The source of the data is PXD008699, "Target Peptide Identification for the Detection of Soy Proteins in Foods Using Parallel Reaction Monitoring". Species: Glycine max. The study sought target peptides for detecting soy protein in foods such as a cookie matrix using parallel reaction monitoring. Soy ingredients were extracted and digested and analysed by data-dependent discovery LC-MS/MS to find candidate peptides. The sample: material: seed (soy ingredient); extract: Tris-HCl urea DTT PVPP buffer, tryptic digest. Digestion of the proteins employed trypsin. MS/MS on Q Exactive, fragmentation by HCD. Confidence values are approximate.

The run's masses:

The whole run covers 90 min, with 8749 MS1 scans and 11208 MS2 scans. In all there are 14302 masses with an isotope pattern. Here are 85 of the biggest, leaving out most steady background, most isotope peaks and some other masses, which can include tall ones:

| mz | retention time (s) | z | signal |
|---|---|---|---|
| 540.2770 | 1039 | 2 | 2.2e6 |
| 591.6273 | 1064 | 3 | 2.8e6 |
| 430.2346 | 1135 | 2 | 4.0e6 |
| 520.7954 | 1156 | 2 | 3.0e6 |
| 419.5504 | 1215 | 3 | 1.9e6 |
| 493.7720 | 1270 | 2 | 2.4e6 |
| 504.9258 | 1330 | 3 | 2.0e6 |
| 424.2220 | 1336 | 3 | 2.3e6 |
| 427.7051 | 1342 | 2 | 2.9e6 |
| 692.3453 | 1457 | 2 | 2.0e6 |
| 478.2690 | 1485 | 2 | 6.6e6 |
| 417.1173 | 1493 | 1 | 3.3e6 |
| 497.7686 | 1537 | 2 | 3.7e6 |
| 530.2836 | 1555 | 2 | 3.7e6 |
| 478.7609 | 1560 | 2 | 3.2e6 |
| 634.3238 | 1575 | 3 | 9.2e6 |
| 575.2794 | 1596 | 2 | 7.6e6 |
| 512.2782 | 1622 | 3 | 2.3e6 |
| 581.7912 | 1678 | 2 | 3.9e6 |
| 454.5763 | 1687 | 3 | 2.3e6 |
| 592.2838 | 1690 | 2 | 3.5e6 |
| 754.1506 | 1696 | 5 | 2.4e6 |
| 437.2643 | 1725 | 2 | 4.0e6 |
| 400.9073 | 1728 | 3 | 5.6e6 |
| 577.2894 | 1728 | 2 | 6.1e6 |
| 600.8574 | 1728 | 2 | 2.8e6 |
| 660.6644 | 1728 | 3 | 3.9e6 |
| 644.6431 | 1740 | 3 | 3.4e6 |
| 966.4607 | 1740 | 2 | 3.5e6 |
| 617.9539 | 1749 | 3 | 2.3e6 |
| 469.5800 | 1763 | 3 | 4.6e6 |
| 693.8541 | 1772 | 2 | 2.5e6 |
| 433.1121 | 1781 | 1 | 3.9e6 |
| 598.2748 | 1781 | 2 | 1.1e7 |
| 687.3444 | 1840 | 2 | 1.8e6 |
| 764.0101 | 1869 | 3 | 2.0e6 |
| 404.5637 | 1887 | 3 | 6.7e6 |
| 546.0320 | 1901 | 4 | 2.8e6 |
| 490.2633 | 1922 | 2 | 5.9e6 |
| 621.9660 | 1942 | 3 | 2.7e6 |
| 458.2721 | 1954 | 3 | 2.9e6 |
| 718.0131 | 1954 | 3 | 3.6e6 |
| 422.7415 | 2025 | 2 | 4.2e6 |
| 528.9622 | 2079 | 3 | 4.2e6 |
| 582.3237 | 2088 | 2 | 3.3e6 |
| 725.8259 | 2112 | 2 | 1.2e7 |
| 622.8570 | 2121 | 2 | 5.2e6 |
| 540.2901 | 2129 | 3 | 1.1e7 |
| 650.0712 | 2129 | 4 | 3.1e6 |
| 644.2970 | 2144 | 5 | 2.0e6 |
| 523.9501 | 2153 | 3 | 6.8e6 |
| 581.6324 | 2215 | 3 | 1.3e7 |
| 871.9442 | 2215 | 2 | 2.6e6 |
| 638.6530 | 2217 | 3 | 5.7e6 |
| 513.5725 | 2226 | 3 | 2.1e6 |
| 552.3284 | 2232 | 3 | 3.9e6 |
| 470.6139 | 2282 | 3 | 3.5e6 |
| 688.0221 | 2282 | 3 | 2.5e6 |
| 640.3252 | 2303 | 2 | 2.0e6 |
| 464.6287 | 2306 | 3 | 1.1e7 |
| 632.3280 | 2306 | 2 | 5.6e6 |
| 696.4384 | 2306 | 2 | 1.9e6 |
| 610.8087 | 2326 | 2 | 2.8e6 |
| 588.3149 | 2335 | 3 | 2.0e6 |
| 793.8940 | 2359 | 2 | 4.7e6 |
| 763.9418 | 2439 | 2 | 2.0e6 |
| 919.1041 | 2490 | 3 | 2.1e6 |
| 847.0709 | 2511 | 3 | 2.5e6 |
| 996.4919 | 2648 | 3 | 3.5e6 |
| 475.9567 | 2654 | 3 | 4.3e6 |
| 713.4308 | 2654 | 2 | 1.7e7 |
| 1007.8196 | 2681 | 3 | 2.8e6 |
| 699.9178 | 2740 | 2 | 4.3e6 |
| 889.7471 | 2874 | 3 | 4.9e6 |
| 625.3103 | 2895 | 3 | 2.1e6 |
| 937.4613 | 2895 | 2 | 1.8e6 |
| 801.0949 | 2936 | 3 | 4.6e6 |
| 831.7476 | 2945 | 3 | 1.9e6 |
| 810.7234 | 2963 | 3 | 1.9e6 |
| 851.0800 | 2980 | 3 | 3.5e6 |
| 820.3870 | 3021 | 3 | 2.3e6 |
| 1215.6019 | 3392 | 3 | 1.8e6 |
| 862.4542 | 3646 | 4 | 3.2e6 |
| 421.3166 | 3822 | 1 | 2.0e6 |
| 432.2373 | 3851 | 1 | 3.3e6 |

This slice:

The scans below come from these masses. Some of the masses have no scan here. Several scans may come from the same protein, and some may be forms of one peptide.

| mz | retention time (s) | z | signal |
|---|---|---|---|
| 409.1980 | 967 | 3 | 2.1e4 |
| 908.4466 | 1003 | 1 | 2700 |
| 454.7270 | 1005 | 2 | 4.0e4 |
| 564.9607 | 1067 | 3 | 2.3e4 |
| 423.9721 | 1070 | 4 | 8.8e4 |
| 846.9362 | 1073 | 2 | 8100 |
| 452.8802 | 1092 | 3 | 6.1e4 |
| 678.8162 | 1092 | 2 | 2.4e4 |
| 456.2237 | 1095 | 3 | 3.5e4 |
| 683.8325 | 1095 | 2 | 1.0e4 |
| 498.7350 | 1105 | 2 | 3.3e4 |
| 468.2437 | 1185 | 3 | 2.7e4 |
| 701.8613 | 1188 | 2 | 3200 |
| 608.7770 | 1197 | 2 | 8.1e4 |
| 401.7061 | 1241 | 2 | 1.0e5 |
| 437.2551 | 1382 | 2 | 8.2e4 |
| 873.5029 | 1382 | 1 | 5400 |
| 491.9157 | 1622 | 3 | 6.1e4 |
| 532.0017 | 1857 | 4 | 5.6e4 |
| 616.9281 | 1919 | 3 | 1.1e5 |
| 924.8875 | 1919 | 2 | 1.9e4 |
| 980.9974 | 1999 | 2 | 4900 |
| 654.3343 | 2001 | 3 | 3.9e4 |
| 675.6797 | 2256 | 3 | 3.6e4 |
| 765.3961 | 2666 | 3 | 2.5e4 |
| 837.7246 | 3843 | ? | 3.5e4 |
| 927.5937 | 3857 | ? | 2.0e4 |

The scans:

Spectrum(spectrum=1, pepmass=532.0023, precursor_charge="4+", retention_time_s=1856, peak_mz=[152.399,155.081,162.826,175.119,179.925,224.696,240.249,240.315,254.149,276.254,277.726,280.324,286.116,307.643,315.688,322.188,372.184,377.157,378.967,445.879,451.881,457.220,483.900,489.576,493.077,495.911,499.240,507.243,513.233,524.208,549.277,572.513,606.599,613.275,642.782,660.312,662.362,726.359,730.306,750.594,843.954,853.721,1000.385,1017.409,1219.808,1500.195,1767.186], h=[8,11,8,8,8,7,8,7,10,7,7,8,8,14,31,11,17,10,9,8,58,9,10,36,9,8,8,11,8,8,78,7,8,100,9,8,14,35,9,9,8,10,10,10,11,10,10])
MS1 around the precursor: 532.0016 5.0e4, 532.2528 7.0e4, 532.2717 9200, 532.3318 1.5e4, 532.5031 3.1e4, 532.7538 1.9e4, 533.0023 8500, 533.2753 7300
Possible peptides:
* EQHQHDENKPGVIGSM(ox)FR (60%)
Source protein: 35 kDa seed maturation protein (pGmPM18, Q9ZTY1), if the peptide is right
Marked peaks: 175.119 y_1, 254.149 int. PGV, 322.188 y_2, 377.157 b_3-H2O, 549.277 y_5-CH4SO, 613.275 y_5, 662.362 y_6-CH4SO, 726.359 y_6, 1000.385 b_8-H2O

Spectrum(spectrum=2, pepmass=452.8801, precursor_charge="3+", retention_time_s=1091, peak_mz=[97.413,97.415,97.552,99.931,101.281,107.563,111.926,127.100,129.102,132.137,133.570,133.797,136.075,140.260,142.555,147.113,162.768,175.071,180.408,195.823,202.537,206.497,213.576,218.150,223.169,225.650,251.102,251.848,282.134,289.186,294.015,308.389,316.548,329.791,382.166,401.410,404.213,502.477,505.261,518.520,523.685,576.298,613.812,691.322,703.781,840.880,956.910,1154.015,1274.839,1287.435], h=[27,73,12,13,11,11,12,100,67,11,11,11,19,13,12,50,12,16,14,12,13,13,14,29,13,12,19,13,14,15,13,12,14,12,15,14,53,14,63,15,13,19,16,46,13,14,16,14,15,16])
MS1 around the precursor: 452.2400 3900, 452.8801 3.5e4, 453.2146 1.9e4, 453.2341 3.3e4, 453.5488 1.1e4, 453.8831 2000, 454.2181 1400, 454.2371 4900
Possible peptides:
* TKDYASDATDAAK (99%)
Source protein: 51 kDa seed maturation protein (PGMPM10, Q39801)
Marked peaks: 129.102 y_1-H2O, 136.075 immonium Y, 147.113 y_1, 218.150 y_2, 289.186 y_3, 382.166 b_7-H2O^2+, 404.213 y_4, 505.261 y_5, 576.298 y_6, 691.322 y_7

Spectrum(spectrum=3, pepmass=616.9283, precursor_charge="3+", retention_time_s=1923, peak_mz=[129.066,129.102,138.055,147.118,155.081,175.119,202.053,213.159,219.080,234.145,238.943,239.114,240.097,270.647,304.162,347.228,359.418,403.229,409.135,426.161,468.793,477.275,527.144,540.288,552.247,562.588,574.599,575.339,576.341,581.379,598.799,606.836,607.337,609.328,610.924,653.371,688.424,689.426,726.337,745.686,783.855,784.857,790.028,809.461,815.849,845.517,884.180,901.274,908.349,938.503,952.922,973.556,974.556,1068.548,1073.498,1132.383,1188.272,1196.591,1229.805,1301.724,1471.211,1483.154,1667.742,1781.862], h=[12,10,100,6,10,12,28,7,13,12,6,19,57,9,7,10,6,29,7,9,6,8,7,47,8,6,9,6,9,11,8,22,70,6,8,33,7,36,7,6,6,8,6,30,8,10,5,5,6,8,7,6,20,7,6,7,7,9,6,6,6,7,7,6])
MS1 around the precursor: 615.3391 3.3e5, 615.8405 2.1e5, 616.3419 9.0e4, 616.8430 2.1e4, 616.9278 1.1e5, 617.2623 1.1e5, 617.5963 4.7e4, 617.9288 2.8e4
Possible peptides:
* AM(ox)DGDM(ox)EEEGVLHVER (99%)
Source protein: 35 kDa seed maturation protein (pGmPM18, Q9ZTY1)
Marked peaks: 155.081 b_2-CH4SO, 175.119 y_1, 219.080 b_2, 270.647 y_4^2+, 304.162 y_2, 403.229 y_3, 540.288 y_4, 598.799 y_10^2+, 610.924 precursor-H2O^3+, 653.371 y_5, 783.855 y_14-CH4SO^2+, 809.461 y_7, 815.849 y_14^2+, 938.503 y_8, 1196.591 y_10

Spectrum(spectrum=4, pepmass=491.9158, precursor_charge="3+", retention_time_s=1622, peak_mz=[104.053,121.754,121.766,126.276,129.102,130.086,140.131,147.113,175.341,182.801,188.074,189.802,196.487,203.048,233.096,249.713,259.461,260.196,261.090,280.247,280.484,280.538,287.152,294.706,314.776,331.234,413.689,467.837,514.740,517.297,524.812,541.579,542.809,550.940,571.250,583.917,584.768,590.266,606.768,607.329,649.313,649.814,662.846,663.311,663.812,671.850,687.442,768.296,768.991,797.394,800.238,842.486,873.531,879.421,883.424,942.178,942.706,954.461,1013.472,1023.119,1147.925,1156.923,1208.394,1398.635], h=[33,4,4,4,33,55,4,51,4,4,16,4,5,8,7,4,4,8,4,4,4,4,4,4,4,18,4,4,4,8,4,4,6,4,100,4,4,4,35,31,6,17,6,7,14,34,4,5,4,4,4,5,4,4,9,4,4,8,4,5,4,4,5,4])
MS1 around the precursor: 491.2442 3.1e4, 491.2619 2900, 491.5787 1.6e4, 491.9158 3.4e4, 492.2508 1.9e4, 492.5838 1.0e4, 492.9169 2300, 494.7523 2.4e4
Possible peptides:
* MEESRPGAVADALK (99%)
Source protein: 35 kDa seed maturation protein (pGmPM18, Q9ZTY1)
Marked peaks: 104.053 immonium M, 129.102 y_1-H2O, 130.086 y_1-NH3, 147.113 y_1, 233.096 a_2, 260.196 y_2, 261.090 b_2, 331.234 y_3, 514.740 b_10^2+, 517.297 y_5, 542.809 y_11^2+, 607.329 y_12^2+, 662.846 y_13-H2O^2+, 671.850 y_13^2+

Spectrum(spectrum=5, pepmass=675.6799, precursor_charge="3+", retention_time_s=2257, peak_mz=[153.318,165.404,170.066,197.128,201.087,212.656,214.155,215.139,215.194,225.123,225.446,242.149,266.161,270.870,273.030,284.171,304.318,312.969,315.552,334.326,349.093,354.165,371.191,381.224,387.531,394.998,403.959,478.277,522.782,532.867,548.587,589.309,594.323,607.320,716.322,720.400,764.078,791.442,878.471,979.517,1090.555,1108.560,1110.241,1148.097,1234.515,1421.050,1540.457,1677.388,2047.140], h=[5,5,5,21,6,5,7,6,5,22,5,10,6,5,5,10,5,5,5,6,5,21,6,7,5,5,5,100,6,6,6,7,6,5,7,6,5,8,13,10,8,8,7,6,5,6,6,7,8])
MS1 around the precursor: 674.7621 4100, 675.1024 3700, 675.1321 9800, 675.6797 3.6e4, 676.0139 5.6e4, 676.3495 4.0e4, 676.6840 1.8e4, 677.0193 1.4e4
Possible peptides:
* QLELQYAAETSALEPPHK (99%)
Source protein: Gamma-interferon-inducible lysosomal thiol reductase (C6TCF1)
Marked peaks: 201.087 int. AE, 214.155 a_2, 225.123 b_2-NH3, 242.149 b_2, 266.161 y_2-H2O, 284.171 y_2, 354.165 b_3-NH3, 371.191 b_3, 381.224 y_3, 478.277 y_4, 589.309 y_5-H2O, 594.323 b_5-H2O, 607.320 y_5, 720.400 y_6, 791.442 y_7, 878.471 y_8, 979.517 y_9, 1090.555 y_10-H2O, 1108.560 y_10

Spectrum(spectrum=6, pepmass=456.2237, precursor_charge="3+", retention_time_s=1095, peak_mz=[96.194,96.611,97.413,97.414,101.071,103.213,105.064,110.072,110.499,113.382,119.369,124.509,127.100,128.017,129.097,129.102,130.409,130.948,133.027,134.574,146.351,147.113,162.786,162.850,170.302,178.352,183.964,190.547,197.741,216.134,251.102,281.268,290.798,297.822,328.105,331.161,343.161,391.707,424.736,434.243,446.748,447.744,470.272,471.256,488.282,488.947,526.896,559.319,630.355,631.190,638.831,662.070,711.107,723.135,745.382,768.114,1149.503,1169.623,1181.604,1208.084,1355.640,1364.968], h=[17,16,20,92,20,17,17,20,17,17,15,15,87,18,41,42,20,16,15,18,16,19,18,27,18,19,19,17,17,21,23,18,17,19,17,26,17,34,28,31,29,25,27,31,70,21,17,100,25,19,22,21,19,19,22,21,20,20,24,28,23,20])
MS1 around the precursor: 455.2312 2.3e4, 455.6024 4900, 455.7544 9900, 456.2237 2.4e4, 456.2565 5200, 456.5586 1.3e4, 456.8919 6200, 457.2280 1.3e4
Possible peptides:
* SKDYAGDAAQNVK (99%)
Source protein: 51 kDa seed maturation protein (PGMPM10, Q39801)
Marked peaks: 101.071 immonium Q, 129.102 y_1-H2O, 147.113 y_1, 216.134 b_2, 331.161 b_3, 470.272 y_4-H2O, 471.256 y_4-NH3, 488.282 y_4, 559.319 y_5, 630.355 y_6, 745.382 y_7

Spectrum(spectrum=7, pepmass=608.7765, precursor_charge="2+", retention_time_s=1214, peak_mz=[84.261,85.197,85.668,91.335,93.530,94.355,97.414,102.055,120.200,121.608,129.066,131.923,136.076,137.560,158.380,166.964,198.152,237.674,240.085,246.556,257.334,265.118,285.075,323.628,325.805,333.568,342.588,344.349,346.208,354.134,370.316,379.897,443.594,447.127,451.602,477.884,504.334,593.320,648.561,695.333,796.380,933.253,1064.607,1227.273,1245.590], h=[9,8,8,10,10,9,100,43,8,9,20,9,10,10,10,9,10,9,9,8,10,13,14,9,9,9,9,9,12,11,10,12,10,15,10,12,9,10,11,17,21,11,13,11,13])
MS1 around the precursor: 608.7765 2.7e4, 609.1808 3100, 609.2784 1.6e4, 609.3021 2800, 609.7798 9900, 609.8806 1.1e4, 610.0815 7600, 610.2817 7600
Possible peptides:
* AGEYTDYAAQK (90%)
Source protein: 35 kDa seed maturation protein (pGmPM18, Q9ZTY1)
Marked peaks: 102.055 immonium E, 129.066 b_2, 136.076 immonium Y, 346.208 y_3, 695.333 y_6, 796.380 y_7

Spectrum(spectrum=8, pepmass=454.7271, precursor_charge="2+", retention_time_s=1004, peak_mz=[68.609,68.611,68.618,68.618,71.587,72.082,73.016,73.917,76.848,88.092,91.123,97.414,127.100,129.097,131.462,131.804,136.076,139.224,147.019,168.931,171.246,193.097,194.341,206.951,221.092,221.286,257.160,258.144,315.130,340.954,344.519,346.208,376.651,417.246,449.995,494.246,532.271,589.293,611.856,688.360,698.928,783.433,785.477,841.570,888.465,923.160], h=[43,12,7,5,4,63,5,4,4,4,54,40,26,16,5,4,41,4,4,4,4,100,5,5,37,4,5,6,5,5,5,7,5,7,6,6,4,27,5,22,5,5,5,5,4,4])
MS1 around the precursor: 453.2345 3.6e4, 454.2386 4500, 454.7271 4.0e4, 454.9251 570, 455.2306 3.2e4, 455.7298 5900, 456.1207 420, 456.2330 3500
Possible peptides:
* GYVGDAAQK (99%)
Source protein: 51 kDa seed maturation protein (PGMPM10, Q39801)
Marked peaks: 72.082 immonium V, 136.076 immonium Y, 193.097 a_2, 221.092 b_2, 257.160 y_2-H2O, 258.144 y_2-NH3, 315.130 int. GDAA, 346.208 y_3, 417.246 y_4, 532.271 y_5, 589.293 y_6, 688.360 y_7

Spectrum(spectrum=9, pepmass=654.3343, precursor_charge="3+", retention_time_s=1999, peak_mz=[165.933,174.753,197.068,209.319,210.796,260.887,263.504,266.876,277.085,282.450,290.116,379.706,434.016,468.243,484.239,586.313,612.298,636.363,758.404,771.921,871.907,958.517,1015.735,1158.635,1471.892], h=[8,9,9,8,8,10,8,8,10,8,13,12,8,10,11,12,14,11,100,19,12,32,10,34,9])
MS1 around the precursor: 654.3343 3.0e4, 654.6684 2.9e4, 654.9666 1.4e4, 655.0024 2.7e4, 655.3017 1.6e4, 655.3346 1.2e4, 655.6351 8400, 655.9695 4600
Possible peptides:
* AAM(ox)EN(deam)GVLTVTVPKEEQK (90%)
Source protein: Uncharacterized protein (LOC100500307, A0A0R0L186)
Marked peaks: 277.085 int. M(ox)E, 290.116 b_3, 379.706 y_6^2+, 484.239 int. PKEE, 612.298 int. PKEEQ, 636.363 y_11^2+, 758.404 y_6, 771.921 y_14^2+, 958.517 y_8, 1158.635 y_10

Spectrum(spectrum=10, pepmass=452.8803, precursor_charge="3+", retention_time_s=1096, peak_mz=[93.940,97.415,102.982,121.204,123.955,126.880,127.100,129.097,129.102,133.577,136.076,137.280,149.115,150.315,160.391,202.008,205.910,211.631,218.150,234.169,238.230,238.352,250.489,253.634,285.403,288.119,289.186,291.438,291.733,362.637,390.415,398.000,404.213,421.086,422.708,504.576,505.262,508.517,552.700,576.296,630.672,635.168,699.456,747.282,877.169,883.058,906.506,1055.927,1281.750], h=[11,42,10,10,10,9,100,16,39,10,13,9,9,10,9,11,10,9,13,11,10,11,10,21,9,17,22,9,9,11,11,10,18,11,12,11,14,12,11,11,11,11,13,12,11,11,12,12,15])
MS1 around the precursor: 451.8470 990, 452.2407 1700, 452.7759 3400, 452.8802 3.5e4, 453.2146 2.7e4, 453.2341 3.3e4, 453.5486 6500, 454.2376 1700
The same precursor as scan 2 and at about the same time. Recurring here: that scan's y_2, y_3, y_4, y_5 and y_6.
Possible peptides:
* TKDYASDATDAAK (90%)
Source protein: 51 kDa seed maturation protein (PGMPM10, Q39801)
Marked peaks: 129.102 y_1-H2O, 136.076 immonium Y, 218.150 y_2, 289.186 y_3, 404.213 y_4, 505.262 y_5, 576.296 y_6

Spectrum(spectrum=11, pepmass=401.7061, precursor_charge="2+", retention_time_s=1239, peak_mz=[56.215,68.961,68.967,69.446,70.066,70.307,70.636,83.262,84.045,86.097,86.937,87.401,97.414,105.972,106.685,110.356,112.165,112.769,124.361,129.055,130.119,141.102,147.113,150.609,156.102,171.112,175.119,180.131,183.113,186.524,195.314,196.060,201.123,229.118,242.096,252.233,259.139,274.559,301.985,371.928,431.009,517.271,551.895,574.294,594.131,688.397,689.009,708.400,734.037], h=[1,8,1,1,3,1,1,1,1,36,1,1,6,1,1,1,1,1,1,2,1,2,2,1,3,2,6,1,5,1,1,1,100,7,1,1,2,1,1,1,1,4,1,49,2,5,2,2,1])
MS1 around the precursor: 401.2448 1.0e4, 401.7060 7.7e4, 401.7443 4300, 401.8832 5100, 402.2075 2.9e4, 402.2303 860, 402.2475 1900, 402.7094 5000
Possible peptides:
* DIGDINR (60%)
Source protein: 35 kDa seed maturation protein (pGmPM18, Q9ZTY1), if the peptide is right
Marked peaks: 86.097 immonium L/I, 171.112 int. IG, 175.119 y_1, 201.123 a_2, 229.118 b_2, 259.139 y_4^2+, 517.271 y_4, 574.294 y_5

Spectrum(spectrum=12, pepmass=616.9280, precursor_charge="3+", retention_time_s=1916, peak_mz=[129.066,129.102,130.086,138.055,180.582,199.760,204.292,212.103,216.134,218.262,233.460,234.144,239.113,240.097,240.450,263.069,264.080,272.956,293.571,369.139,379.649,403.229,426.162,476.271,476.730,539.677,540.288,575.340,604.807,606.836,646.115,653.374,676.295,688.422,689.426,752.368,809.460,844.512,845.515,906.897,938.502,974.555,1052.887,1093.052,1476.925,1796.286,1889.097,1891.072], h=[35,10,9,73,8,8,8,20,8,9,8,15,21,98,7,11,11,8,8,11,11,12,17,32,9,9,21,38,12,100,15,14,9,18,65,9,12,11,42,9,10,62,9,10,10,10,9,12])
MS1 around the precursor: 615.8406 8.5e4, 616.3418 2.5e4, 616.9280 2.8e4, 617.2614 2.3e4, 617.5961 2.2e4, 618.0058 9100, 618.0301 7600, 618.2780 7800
Same precursor as scan 3 and at about the same time. Recurring here: that scan's y_3, y_4, y_5, y_7 and y_8.
Possible peptides:
* AM(ox)DGDM(ox)EEEGVLHVER (90%)
Source protein: 35 kDa seed maturation protein (pGmPM18, Q9ZTY1)
Marked peaks: 403.229 y_3, 540.288 y_4, 653.374 y_5, 809.460 y_7, 938.502 y_8

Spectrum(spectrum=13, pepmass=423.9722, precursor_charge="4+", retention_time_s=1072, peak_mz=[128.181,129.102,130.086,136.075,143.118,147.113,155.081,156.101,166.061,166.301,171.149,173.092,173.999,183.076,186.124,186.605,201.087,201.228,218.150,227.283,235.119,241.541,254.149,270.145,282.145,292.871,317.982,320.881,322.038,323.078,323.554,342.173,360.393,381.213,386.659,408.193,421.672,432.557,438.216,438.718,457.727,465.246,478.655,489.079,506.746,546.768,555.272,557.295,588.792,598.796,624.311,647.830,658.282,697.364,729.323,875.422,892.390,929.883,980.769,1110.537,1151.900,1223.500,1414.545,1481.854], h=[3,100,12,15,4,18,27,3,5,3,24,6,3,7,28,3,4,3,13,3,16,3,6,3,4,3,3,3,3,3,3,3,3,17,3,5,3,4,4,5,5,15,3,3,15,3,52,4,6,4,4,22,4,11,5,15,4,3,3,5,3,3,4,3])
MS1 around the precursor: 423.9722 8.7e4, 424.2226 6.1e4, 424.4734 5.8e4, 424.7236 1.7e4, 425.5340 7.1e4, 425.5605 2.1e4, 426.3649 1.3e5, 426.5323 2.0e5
Possible peptides:
* EAVVGKPHHEEVYAK (99%)
Source protein: 35 kDa seed maturation protein (pGmPM18, Q9ZTY1)
Marked peaks: 129.102 y_1-H2O, 130.086 y_1-NH3, 136.075 immonium Y, 147.113 y_1, 173.092 a_2, 183.076 b_2-H2O, 186.124 int. GK, 201.087 b_2, 218.150 y_2, 235.119 int. PH, 282.145 b_3-H2O, 381.213 y_3, 438.216 y_7^2+, 465.246 y_12^3+, 506.746 y_8^2+, 555.272 y_9^2+, 647.830 y_11^2+, 697.364 y_12^2+, 875.422 y_7

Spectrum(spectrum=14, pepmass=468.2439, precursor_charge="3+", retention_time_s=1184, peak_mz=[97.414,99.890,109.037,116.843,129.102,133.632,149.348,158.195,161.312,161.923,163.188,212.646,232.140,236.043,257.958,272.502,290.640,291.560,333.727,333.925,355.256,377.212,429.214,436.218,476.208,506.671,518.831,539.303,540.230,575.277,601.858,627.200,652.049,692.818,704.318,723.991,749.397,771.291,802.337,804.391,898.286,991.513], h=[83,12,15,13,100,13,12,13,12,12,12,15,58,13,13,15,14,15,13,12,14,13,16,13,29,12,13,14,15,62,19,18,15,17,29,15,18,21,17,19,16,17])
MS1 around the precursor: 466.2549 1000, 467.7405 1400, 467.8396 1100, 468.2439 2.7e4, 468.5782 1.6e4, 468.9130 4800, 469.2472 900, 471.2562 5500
Possible peptides:
* KEDVKVEVEDGR (90%)
Source protein: Uncharacterized protein (LOC100500307, A0A0R0L186)
Marked peaks: 232.140 y_2, 476.208 y_4, 575.277 y_5, 704.318 y_6

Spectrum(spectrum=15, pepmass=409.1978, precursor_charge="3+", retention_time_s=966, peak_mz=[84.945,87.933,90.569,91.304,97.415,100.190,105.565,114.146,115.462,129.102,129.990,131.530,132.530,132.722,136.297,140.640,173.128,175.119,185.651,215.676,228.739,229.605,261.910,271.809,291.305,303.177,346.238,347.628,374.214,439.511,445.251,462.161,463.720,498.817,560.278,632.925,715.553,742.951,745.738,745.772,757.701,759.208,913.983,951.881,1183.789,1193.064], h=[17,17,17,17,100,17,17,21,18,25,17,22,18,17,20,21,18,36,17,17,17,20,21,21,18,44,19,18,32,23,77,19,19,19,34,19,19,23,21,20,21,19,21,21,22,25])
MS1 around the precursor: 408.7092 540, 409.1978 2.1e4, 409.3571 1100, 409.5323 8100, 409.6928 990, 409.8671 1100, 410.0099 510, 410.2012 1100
Possible peptides:
* TKDYASDAAQR (99%)
Source protein: a variant or close relative of 51 kDa seed maturation protein (PGMPM10, Q39801)
Marked peaks: 175.119 y_1, 303.177 y_2, 374.214 y_3, 445.251 y_4, 560.278 y_5

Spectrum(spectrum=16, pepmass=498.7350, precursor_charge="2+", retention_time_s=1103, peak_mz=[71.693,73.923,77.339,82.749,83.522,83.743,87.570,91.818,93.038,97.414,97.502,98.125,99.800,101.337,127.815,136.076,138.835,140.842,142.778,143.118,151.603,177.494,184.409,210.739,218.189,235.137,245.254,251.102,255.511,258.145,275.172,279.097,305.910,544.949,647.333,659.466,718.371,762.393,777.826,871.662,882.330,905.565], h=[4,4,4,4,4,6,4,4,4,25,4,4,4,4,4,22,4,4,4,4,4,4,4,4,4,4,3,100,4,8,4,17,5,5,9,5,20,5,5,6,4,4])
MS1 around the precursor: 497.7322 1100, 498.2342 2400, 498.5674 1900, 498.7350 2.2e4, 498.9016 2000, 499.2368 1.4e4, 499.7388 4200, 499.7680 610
Possible peptides:
* DYASDAVQK (90%)
Source protein: 51 kDa seed maturation protein (PGMPM10, Q39801)
Marked peaks: 136.076 immonium Y, 251.102 a_2, 258.145 y_2-NH3, 275.172 y_2, 279.097 b_2, 647.333 y_6, 718.371 y_7

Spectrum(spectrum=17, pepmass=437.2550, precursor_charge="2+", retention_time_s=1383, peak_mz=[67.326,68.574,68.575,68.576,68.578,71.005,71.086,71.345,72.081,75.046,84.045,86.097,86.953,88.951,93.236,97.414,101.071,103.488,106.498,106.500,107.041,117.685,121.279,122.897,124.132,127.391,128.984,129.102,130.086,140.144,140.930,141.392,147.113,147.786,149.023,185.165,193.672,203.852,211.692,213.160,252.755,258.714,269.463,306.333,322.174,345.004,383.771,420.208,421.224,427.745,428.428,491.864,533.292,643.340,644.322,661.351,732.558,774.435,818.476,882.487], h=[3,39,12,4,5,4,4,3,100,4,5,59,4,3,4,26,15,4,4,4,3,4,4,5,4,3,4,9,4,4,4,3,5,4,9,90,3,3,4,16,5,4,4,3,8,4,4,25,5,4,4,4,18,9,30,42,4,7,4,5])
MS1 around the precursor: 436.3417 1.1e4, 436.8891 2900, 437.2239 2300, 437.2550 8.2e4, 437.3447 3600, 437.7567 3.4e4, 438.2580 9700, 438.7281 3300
Possible peptides:
* VLQISGEK (99%)
Source protein: Uncharacterized protein (LOC100500307, A0A0R0L186)
Marked peaks: 72.081 immonium V, 84.045 immonium E-H2O, 86.097 immonium L/I, 101.071 immonium Q, 129.102 y_1-H2O, 130.086 y_1-NH3, 147.113 y_1, 185.165 a_2, 213.160 b_2, 322.174 y_6-H2O^2+, 420.208 y_4, 533.292 y_5, 643.340 y_6-H2O, 644.322 y_6-NH3, 661.351 y_6, 774.435 y_7

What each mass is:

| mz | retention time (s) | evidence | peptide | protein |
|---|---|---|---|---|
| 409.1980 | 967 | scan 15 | TKDYASDAAQR | a variant or close relative of PGMPM10 |
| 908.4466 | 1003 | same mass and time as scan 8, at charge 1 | GYVGDAAQK | PGMPM10 |
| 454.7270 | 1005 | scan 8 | GYVGDAAQK | PGMPM10 |
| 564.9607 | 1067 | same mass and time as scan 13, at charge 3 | EAVVGKPHHEEVYAK | pGmPM18 |
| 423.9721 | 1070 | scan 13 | EAVVGKPHHEEVYAK | pGmPM18 |
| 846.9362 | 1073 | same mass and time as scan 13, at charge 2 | EAVVGKPHHEEVYAK | pGmPM18 |
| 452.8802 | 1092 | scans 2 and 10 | TKDYASDATDAAK | PGMPM10 |
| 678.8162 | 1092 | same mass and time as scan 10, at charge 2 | TKDYASDATDAAK | PGMPM10 |
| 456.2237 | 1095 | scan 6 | SKDYAGDAAQNVK | PGMPM10 |
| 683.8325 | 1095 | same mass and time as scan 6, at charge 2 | SKDYAGDAAQNVK | PGMPM10 |
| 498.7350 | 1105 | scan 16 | DYASDAVQK | PGMPM10 |
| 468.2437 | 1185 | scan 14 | KEDVKVEVEDGR | Uncharacterized protein (A0A0R0L186) |
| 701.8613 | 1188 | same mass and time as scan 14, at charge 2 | KEDVKVEVEDGR | Uncharacterized protein (A0A0R0L186) |
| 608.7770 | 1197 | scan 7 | AGEYTDYAAQK | pGmPM18 |
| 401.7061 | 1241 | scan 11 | DIGDINR (uncertain) | pGmPM18, if the peptide is right |
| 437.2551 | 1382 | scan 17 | VLQISGEK | Uncharacterized protein (A0A0R0L186) |
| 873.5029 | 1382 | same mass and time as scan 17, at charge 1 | VLQISGEK | Uncharacterized protein (A0A0R0L186) |
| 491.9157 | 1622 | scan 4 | MEESRPGAVADALK | pGmPM18 |
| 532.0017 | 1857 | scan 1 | EQHQHDENKPGVIGSM(ox)FR (uncertain) | pGmPM18, if the peptide is right |
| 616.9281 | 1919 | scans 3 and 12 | AM(ox)DGDM(ox)EEEGVLHVER | pGmPM18 |
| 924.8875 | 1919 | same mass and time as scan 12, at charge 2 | AM(ox)DGDM(ox)EEEGVLHVER | pGmPM18 |
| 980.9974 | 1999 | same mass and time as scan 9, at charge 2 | AAM(ox)EN(deam)GVLTVTVPKEEQK | Uncharacterized protein (A0A0R0L186) |
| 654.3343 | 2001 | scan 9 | AAM(ox)EN(deam)GVLTVTVPKEEQK | Uncharacterized protein (A0A0R0L186) |
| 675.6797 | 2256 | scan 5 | QLELQYAAETSALEPPHK | Gamma-interferon-inducible lysosomal thiol reductase (C6TCF1) |
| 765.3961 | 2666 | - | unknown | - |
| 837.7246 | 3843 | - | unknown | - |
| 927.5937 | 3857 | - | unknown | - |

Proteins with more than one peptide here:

- Scans 2, 6, 8, 10, 15 and 16: 5 peptides of 51 kDa seed maturation protein (PGMPM10, Q39801) or of its close relatives.
- Scans 3, 4, 7, 12 and 13: 4 peptides of 35 kDa seed maturation protein (pGmPM18, Q9ZTY1). These scans cover residues 97-111, 133-143, 278-291 and 296-311 of its 316 residues. Scans 1 and 11 may belong here too.
- Scans 9, 14 and 17: 3 peptides of Uncharacterized protein (LOC100500307, A0A0R0L186). These scans cover residues 68-87 and 125-142 of its 153 residues.